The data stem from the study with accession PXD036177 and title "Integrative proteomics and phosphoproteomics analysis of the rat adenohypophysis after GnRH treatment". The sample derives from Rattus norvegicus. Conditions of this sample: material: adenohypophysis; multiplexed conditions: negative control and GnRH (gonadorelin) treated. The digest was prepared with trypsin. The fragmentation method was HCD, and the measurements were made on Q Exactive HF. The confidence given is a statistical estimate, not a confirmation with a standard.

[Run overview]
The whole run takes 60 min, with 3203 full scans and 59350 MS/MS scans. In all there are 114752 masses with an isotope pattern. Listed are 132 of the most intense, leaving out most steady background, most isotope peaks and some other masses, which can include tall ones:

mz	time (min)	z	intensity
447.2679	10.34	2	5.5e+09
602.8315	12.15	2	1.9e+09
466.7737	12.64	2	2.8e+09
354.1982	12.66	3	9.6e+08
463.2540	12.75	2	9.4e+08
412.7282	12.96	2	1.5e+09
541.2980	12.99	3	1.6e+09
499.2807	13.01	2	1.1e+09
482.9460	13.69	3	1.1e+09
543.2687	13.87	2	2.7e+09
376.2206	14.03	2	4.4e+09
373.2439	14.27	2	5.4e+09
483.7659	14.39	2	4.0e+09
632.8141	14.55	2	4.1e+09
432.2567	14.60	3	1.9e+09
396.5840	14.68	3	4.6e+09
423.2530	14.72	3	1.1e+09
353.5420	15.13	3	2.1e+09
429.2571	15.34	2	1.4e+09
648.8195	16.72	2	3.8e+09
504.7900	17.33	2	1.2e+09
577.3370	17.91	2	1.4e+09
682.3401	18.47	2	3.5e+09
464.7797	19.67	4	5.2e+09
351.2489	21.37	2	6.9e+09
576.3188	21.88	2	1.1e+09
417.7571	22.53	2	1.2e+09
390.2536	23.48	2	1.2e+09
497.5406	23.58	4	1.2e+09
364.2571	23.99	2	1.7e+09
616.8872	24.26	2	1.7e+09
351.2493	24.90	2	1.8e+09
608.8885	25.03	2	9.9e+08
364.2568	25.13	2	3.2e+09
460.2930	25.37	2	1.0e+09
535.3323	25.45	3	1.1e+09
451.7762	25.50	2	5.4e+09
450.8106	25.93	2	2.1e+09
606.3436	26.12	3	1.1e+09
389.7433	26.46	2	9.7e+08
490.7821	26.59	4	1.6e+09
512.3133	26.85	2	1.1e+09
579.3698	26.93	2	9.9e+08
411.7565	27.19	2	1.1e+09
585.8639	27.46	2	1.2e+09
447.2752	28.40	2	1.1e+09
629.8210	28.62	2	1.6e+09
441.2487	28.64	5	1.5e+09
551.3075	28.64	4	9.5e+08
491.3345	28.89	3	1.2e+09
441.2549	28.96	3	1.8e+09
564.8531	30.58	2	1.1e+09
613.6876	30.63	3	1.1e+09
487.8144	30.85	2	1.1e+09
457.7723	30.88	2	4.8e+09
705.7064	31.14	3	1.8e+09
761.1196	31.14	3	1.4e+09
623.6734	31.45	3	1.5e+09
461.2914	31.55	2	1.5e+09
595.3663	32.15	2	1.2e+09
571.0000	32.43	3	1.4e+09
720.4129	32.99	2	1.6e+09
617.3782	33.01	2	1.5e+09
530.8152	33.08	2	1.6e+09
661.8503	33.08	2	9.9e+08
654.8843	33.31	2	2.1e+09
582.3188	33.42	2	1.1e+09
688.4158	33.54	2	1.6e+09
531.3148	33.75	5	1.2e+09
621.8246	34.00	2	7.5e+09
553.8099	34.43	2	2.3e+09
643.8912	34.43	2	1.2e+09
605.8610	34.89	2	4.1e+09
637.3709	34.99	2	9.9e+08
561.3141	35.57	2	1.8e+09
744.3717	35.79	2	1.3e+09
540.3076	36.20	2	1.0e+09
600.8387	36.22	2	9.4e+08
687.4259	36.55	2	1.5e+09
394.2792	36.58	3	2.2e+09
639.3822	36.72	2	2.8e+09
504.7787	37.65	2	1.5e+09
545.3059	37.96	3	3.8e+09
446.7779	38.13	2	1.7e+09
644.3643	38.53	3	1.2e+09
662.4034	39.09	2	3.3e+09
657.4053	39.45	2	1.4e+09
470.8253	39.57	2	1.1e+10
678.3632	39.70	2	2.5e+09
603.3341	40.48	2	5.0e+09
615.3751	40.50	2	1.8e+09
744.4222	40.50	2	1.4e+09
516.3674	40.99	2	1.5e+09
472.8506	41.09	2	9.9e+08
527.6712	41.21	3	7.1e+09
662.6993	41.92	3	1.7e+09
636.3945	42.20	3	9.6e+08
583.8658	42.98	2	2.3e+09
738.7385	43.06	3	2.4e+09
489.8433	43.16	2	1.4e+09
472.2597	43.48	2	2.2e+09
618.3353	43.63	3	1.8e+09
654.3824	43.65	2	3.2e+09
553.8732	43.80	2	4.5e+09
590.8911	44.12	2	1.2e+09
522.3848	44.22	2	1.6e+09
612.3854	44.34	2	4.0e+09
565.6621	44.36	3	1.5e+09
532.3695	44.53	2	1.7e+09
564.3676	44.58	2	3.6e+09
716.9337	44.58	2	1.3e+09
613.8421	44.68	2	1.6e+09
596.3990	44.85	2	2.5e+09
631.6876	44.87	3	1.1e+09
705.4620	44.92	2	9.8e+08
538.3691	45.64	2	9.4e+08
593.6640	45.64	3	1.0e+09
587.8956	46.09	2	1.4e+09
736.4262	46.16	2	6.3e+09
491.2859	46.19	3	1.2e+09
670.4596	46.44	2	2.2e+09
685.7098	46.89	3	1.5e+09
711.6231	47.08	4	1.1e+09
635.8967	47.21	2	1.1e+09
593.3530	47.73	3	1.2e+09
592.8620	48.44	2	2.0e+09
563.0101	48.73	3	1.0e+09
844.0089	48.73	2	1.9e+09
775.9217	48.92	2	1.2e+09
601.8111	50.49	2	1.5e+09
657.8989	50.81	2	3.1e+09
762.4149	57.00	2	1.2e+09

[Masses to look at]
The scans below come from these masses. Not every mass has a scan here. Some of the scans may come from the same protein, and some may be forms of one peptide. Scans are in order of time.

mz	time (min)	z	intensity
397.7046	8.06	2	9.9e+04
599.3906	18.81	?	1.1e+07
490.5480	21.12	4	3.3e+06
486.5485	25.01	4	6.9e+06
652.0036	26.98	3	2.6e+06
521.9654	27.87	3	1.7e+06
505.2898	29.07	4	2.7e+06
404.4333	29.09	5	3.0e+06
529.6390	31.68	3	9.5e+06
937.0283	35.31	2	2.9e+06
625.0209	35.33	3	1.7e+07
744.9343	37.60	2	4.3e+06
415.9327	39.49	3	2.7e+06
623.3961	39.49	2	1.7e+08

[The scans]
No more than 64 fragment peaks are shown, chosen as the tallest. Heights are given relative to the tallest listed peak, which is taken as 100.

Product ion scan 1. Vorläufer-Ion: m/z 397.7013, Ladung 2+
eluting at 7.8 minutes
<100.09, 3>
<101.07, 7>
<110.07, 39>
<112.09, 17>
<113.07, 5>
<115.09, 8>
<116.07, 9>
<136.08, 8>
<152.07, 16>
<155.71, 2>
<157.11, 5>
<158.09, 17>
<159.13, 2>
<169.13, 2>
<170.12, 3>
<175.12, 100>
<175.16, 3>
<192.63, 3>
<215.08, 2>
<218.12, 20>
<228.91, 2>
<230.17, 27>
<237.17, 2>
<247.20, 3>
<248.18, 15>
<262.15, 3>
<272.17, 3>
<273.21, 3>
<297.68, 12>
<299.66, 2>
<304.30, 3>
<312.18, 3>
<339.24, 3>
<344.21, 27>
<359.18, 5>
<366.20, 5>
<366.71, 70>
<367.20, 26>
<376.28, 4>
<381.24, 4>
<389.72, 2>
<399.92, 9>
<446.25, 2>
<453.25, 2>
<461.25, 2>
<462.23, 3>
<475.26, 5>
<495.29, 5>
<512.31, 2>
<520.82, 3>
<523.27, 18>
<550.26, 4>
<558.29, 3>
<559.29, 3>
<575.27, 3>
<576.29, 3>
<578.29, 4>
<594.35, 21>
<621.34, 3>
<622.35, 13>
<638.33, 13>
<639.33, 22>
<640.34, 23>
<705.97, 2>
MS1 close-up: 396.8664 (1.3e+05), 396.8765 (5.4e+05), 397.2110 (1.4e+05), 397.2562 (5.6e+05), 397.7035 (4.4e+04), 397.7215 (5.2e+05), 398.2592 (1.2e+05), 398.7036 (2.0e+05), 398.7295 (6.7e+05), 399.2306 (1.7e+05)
ID: no peptide assigned

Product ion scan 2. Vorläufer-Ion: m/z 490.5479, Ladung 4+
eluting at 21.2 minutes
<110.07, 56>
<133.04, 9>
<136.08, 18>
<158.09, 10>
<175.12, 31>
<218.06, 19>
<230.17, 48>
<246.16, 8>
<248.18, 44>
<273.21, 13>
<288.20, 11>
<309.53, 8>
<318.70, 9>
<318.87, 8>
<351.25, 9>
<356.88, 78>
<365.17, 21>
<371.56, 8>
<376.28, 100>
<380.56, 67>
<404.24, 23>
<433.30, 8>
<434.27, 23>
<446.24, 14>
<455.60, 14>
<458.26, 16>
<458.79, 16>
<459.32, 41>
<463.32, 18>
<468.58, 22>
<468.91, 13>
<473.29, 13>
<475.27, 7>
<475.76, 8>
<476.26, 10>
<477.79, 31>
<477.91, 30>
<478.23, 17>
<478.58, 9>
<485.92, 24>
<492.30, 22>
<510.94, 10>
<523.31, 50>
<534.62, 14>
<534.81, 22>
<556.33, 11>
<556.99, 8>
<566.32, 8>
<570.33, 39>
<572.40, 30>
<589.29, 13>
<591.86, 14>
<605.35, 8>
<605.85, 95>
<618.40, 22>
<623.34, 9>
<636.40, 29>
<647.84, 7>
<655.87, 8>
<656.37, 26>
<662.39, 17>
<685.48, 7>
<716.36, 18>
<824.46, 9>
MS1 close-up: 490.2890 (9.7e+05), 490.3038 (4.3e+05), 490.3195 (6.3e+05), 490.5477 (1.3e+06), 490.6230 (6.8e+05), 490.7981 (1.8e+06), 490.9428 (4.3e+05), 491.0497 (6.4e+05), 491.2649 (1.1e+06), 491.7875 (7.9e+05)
ID: (tmt)-K(tmt)ETHNAAIIM(ox)K(tmt) [near certain]
From: Glia maturation factor beta (Gmfb, Q63228)
Identified fragments: {"y1": 376.28, "b7(2+)": 605.85, "b5(3+)": 356.88, "b6(3+)": 380.56, "imm(H)": 110.07, "y2": 523.31, "cleaved tag": 230.17, "y2-64": 459.32, "b6(2+)": 570.33, "b4(2+)": 477.79, "y3-64": 572.40, "y3": 636.40, "b7(3+)": 404.24, "b5(2+)": 534.81, "b8(2+)": 662.39, "y10(3+)": 458.26, "y3(2+)": 318.70, "b4(3+)": 318.87, "y4-64": 685.48}

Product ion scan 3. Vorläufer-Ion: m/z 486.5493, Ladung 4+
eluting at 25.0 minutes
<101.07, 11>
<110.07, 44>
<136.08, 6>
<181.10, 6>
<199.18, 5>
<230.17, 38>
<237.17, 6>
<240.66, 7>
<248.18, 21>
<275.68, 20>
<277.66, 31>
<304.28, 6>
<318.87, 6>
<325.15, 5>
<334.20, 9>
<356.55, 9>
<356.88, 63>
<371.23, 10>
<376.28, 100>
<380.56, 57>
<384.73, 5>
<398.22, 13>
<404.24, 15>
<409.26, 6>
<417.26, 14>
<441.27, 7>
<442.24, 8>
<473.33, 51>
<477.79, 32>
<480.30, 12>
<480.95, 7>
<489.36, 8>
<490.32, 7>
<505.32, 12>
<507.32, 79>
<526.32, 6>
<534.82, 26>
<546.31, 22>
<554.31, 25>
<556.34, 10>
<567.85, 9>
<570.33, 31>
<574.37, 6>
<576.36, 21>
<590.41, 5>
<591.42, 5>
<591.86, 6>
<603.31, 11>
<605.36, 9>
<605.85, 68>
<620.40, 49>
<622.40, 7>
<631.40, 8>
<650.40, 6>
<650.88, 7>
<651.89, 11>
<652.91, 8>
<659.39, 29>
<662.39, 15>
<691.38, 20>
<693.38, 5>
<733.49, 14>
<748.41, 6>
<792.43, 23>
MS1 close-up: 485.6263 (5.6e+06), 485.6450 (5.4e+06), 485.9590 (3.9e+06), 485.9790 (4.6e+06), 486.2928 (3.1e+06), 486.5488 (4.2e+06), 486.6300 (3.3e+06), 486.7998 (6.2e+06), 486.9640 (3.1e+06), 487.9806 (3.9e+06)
Compared with scan 2, the neutral mass is about 15.99 Da lighter. Recurring here: that scan's b5(2+), b5(3+), b6(2+), b6(3+), b7(2+), b7(3+), b8(2+) and y1. Shifted by that mass: that scan's y2 to 507.32, y3 to 620.40.
ID: (tmt)-K(tmt)ETHNAAIIMK(tmt) [near certain]
From: Glia maturation factor beta (Gmfb, Q63228)
Identified fragments: {"y1": 376.28, "y2": 507.32, "b7(2+)": 605.85, "b5(3+)": 356.88, "b6(3+)": 380.56, "y3": 620.40, "imm(H)": 110.07, "cleaved tag": 230.17, "b4(2+)": 477.79, "b6(2+)": 570.33, "b5(2+)": 534.82, "b7(3+)": 404.24, "b8(2+)": 662.39, "y4": 733.49, "y9-18(2+)": 605.36, "b3(2+)": 409.26, "b4(3+)": 318.87}

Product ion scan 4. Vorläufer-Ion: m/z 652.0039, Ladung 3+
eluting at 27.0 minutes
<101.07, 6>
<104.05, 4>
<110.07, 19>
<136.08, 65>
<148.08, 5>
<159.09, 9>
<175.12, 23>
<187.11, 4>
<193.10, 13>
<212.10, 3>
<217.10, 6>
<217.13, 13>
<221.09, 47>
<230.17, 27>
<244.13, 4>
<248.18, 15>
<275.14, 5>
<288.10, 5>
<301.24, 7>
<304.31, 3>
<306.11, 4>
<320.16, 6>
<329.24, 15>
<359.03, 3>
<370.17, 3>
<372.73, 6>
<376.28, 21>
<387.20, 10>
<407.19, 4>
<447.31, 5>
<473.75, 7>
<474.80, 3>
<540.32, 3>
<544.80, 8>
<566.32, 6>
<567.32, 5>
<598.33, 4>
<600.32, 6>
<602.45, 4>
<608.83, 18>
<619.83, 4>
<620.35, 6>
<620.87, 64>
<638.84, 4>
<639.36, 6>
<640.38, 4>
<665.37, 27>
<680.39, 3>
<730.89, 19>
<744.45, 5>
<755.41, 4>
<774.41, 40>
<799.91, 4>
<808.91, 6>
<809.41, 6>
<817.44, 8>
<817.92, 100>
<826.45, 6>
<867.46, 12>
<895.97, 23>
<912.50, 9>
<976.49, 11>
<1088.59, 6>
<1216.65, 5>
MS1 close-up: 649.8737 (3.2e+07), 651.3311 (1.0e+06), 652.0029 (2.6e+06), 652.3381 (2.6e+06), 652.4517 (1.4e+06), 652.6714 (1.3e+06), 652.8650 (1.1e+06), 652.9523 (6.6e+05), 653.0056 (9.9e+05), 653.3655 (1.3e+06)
ID: YGVSSMIQSQEK(tmt)PDR [near certain]
From: Aspartate--tRNA ligase, cytoplasmic (Dars1, P15178)
Identified fragments: {"y12(2+)": 817.92, "imm(Y)": 136.08, "b2": 221.09, "y11(2+)": 774.41, "y9(2+)": 665.37, "cleaved tag": 230.17, "y14(2+)": 895.97, "y1": 175.12, "y10(2+)": 730.89, "y8(2+)": 608.83, "a2": 193.10, "y13(2+)": 867.46, "y3": 387.20, "y7(2+)": 544.80, "y12-17(2+)": 809.41, "b3": 320.16, "y7": 1088.59, "y8-17(2+)": 600.32, "y12-18(2+)": 808.91, "y4(2+)": 372.73, "imm(Q)": 101.07, "y8": 1216.65, "int. SSM-18": 288.10, "int. GVS": 244.13, "int. VS": 187.11, "imm(M)": 104.05, "b4": 407.19, "int. SSM": 306.11, "y3-17": 370.17}

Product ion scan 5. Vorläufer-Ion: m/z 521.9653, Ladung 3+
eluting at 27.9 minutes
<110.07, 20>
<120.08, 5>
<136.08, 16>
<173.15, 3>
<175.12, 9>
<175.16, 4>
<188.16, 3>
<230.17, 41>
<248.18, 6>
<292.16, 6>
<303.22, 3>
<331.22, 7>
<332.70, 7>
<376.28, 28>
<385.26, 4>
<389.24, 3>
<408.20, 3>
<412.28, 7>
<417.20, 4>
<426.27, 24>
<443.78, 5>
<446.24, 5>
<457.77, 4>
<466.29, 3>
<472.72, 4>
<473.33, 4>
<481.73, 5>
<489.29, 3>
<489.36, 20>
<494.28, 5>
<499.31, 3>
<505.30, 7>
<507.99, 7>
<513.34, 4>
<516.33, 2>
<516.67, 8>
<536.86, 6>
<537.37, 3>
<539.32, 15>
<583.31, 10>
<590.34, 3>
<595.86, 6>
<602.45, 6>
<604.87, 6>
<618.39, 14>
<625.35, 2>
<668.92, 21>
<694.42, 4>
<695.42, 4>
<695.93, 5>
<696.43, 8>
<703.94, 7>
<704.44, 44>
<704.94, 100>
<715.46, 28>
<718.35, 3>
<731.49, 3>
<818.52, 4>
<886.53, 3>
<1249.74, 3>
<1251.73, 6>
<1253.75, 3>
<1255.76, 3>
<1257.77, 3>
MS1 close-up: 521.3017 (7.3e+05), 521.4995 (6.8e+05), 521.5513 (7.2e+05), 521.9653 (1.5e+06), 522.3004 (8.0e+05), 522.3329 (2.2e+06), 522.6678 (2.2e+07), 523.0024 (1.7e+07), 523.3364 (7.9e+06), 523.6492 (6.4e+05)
ID: (tmt)-SEHYSELIK(tmt) [near certain]
From: tRNA methyltransferase 10 homolog A (Trmt10a, Q4KLI2)
Identified fragments: {"cleaved tag": 230.17, "y1": 376.28, "y2": 489.36, "imm(H)": 110.07, "imm(Y)": 136.08, "b3": 583.31, "b3(2+)": 292.16, "y3": 602.45, "b2": 446.24, "b6(2+)": 481.73, "b5(2+)": 417.20, "y5": 818.52, "b6-18(2+)": 472.72, "y4": 731.49, "b5-18(2+)": 408.20}

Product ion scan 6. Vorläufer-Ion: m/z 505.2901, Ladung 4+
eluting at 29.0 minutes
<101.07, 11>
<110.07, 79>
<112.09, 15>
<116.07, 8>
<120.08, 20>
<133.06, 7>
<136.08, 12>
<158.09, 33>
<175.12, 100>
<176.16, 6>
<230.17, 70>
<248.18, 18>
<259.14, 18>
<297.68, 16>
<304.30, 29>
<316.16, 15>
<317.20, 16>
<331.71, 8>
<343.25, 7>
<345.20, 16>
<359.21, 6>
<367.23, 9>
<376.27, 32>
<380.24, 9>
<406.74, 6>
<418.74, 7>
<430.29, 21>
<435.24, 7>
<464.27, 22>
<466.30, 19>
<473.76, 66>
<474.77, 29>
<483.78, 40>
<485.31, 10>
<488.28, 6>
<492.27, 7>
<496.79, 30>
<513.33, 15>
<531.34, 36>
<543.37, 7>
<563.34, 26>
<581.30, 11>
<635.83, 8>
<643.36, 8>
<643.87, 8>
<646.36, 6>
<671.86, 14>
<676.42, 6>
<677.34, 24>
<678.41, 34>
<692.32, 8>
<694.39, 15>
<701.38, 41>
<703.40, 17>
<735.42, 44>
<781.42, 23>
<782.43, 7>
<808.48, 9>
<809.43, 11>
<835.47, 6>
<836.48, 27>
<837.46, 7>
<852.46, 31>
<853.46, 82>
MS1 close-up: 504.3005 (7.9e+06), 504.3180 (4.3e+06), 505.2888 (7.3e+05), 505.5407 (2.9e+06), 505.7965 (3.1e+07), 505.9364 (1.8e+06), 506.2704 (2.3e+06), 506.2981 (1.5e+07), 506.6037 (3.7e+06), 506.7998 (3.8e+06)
ID: (tmt)-AYVIGGLVDHNHHK(tmt) [very likely]
From: tRNA methyltransferase 10 homolog A (Trmt10a, Q4KLI2)
Identified fragments: {"imm(H)": 110.07, "cleaved tag": 230.17, "y1": 376.27, "b3": 563.34, "b2": 464.27, "y2": 513.33, "y10(2+)": 671.86, "imm(Y)": 136.08, "b4": 676.42}

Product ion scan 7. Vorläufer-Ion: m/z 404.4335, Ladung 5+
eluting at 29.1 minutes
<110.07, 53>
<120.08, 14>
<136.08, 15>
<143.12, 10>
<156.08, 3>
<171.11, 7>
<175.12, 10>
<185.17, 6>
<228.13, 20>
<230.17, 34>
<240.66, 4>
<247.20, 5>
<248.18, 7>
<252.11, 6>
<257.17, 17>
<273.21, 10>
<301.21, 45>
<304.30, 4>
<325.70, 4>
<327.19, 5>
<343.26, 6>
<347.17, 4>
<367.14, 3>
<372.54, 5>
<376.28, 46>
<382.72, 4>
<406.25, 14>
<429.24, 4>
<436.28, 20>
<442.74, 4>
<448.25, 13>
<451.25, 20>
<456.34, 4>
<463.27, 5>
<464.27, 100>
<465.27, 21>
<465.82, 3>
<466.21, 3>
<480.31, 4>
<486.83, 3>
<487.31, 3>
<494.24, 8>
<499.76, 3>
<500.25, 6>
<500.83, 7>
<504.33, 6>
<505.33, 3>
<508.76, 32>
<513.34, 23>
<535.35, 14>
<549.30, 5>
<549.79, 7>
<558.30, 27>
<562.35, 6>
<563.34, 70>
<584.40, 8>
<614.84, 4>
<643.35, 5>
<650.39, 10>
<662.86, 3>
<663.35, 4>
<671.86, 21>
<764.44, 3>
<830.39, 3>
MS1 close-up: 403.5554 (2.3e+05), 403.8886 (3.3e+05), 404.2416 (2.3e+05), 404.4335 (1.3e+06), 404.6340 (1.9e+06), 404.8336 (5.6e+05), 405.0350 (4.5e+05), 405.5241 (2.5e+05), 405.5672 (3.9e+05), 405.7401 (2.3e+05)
The same neutral mass as scan 6, in a different charge state and at about the same time. Shared peaks include scan 6's b2, b3, y1, y2 and y10(2+).
ID: (tmt)-AYVIGGLVDHNHHK(tmt) [near certain]
From: tRNA methyltransferase 10 homolog A (Trmt10a, Q4KLI2)
Identified fragments: {"b2": 464.27, "b3": 563.34, "imm(H)": 110.07, "y1": 376.28, "b1": 301.21, "cleaved tag": 230.17, "y6(2+)": 508.76, "y7(2+)": 558.30, "y2": 513.34, "y10(2+)": 671.86, "int. IGG": 228.13, "y5(2+)": 451.25, "a2": 436.28, "y2(2+)": 257.17, "imm(Y)": 136.08, "a3": 535.35, "y10(3+)": 448.25, "int. IG-28": 143.12, "a1": 273.21, "y3": 650.39, "int. IG": 171.11, "y7-17(2+)": 549.79, "y6-17(2+)": 500.25, "int. HN": 252.11, "y9(2+)": 643.35, "y7-18(2+)": 549.30, "y7(3+)": 372.54, "y8(2+)": 614.84, "y10-17(2+)": 663.35, "y3(2+)": 325.70, "y5-17(2+)": 442.74, "y9(3+)": 429.24, "y4(2+)": 382.72, "y6-18(2+)": 499.76, "int. VDHN": 466.21, "y10-18(2+)": 662.86, "y4": 764.44, "int. DHN": 367.14}

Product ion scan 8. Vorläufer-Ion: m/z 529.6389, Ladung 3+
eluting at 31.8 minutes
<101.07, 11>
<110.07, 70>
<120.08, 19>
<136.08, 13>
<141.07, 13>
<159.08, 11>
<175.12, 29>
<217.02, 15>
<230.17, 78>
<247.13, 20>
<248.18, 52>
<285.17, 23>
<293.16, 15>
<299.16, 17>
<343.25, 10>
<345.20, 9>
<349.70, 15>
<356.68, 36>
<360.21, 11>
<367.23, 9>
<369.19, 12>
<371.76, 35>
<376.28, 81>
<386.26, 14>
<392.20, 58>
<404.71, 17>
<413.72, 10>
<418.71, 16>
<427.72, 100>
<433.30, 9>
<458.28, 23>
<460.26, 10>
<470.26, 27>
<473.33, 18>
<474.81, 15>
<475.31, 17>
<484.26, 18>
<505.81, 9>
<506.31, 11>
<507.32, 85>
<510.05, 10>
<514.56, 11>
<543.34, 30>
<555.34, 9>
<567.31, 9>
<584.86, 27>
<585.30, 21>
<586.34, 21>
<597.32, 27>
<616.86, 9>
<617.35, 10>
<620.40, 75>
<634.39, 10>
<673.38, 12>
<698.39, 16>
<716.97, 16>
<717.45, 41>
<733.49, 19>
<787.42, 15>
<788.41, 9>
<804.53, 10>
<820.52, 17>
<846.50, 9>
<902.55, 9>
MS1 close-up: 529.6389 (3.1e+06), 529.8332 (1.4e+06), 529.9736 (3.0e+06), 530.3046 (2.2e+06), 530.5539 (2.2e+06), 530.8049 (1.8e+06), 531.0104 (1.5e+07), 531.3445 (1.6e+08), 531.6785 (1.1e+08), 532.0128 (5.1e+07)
Compared with scan 3, the neutral mass is about 356.27 Da lighter. The peaks in common include scan 3's y1, y2, y3 and y4. Moved by the same mass, divided by the ion's charge: scan 3's b5(2+) to 356.68 (b4(2+) here), b6(2+) to 392.20 (b5(2+) here), b7(2+) to 427.72 (b6(2+) here), b8(2+) to 484.26 (b7(2+) here).
ID: (tmt)-ETHN(deam)AAIIMK(tmt) [near certain]
From: Glia maturation factor beta (Gmfb, Q63228)
Identified fragments: {"b6(2+)": 427.72, "y2": 507.32, "y1": 376.28, "cleaved tag": 230.17, "y3": 620.40, "imm(H)": 110.07, "b5(2+)": 392.20, "b4(2+)": 356.68, "b3": 597.32, "y4": 733.49, "b7(2+)": 484.26, "b3(2+)": 299.16, "b6-18(2+)": 418.71, "b2": 460.26, "y5": 804.53}

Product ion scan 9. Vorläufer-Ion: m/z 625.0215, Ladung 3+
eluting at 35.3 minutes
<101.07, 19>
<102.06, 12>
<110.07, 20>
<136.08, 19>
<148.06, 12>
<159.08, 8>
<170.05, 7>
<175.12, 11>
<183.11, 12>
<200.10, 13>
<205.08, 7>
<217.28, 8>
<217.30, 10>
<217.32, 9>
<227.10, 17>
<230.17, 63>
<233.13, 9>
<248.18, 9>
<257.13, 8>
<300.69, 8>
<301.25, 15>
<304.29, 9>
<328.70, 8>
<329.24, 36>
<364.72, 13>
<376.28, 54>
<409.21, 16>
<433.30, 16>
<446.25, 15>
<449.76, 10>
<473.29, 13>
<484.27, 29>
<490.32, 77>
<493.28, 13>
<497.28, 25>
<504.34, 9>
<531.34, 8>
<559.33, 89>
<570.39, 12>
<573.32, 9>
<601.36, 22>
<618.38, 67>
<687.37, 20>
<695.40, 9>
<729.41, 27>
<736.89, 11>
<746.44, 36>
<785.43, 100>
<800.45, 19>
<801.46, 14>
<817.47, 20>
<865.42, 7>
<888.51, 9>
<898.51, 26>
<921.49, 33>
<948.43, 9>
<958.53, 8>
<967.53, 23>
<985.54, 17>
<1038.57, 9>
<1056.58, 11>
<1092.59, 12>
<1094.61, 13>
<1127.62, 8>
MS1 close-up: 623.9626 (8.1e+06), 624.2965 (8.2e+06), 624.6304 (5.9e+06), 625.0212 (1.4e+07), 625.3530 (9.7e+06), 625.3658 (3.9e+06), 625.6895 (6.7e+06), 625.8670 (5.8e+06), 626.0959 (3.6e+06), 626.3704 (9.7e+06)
ID: (tmt)-ESLPELSAAQQNK(tmt) [near certain]
From: COP9 (Constitutive photomorphogenic) homolog, subunit 7b (Arabidopsis thaliana) (Predicted), isoform CRA_b (Cops7b, A6JWJ3)
Identified fragments: {"b5": 785.43, "b3": 559.33, "y2": 490.32, "y3": 618.38, "cleaved tag": 230.17, "y1": 376.28, "y4": 746.44, "y4-17": 729.41, "b6": 898.51, "b7-18": 967.53, "y3-17": 601.36, "y5": 817.47, "imm(Q)": 101.07, "y5-17": 800.45, "int. PE": 227.10, "b7": 985.54, "b2": 446.25, "y2-17": 473.29, "int. AQ": 200.10, "imm(E)": 102.06, "b8": 1056.58, "b8-18": 1038.57, "y6": 888.51, "b9": 1127.62, "int. SA": 159.08, "int. QQ": 257.13, "a3": 531.34, "y7-17": 958.53}

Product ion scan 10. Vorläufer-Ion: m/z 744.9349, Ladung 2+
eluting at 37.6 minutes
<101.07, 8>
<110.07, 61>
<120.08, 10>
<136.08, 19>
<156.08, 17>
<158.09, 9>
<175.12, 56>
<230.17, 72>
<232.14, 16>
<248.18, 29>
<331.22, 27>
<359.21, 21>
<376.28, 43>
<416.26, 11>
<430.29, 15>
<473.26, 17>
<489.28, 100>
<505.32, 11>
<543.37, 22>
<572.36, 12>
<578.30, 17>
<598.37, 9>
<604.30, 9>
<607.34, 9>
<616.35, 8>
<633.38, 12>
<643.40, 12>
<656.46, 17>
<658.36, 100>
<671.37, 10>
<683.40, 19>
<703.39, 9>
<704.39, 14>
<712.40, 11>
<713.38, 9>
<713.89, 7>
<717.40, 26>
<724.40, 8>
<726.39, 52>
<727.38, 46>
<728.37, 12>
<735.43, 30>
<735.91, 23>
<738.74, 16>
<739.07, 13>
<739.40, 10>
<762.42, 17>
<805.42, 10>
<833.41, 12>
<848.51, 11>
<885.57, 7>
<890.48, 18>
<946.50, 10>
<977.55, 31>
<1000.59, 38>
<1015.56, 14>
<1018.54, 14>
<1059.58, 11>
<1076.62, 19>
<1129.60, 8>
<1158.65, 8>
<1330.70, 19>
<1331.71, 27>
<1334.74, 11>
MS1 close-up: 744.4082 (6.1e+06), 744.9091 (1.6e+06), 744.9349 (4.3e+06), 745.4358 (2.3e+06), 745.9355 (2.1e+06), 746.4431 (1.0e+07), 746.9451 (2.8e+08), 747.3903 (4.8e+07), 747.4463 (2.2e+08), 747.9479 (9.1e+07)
ID: (tmt)-TVLITGAN(deam)SGLGR [near certain]
From: Retinol dehydrogenase 14 (Rdh14, A6HAN7)
Identified fragments: {"y5": 489.28, "cleaved tag": 230.17, "y1": 175.12, "b8": 1000.59, "b1": 331.22, "b3": 543.37, "b4": 656.46, "y2": 232.14, "b2": 430.29, "y9": 833.41, "y11": 1059.58, "y10": 946.50, "y1-17": 158.09, "y6": 604.30, "y12": 1158.65, "b7": 885.57}

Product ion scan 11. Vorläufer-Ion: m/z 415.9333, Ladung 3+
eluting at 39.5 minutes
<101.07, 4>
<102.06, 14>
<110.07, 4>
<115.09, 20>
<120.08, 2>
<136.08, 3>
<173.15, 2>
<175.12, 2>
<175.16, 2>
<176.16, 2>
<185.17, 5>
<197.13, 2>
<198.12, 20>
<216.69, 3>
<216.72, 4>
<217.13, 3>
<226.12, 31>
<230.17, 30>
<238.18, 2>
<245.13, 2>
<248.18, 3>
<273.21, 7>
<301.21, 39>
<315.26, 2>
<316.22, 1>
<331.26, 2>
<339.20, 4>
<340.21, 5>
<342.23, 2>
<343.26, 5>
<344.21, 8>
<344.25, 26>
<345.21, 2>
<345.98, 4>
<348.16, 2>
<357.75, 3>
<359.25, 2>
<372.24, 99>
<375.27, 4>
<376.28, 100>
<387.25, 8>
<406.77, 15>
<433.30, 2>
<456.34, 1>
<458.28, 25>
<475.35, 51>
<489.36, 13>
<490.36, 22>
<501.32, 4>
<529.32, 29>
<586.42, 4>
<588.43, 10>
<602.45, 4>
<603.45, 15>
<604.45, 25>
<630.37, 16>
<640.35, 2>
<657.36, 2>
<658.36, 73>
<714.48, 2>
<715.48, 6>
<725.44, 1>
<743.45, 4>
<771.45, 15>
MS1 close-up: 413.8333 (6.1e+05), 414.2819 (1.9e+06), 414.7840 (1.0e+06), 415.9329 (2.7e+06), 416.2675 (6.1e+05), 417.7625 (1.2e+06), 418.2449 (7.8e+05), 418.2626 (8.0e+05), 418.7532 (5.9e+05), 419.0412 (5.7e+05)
ID: (tmt)-LDAELVK(tmt) [very likely]
From: Charged multivesicular body protein 5 (Chmp5, Q4QQV8)
Identified fragments: {"y1": 376.28, "b4": 658.36, "y2": 475.35, "cleaved tag": 230.17, "b3": 529.32, "b2": 458.28, "a4": 630.37, "b5": 771.45, "imm(E)": 102.06, "y3": 588.43, "b1": 343.26, "a3": 501.32, "a5": 743.45, "a1": 315.26, "y2(2+)": 238.18, "y1-17": 359.25, "b4-18": 640.35}

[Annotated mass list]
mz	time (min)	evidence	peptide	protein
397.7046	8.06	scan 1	no label	-
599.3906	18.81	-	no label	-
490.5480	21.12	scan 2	(tmt)-K(tmt)ETHNAAIIM(ox)K(tmt)	Gmfb
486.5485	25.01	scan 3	(tmt)-K(tmt)ETHNAAIIMK(tmt)	Gmfb
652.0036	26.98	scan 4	YGVSSMIQSQEK(tmt)PDR	Dars1
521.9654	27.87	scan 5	(tmt)-SEHYSELIK(tmt)	Trmt10a
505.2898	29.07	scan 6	(tmt)-AYVIGGLVDHNHHK(tmt)	Trmt10a
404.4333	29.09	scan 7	(tmt)-AYVIGGLVDHNHHK(tmt)	Trmt10a
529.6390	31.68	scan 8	(tmt)-ETHN(deam)AAIIMK(tmt)	Gmfb
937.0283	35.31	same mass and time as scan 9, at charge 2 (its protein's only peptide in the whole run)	(tmt)-ESLPELSAAQQNK(tmt)	Cops7b (rests on one peptide)
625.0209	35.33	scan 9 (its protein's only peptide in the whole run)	(tmt)-ESLPELSAAQQNK(tmt)	Cops7b (rests on one peptide)
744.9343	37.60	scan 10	(tmt)-TVLITGAN(deam)SGLGR	Rdh14
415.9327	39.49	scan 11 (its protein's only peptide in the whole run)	(tmt)-LDAELVK(tmt)	Chmp5 (rests on one peptide)
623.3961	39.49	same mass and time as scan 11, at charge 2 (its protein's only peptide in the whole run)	(tmt)-LDAELVK(tmt)	Chmp5 (rests on one peptide)

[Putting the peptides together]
- Scans 2, 3 and 8: 2 peptides of Glia maturation factor beta (Gmfb, Q63228). These scans cover residues 25-35 of its 142 residues.
- Scans 5, 6 and 7: 2 peptides of tRNA methyltransferase 10 homolog A (Trmt10a, Q4KLI2). These scans cover residues 171-179 and 202-215 of its 335 residues.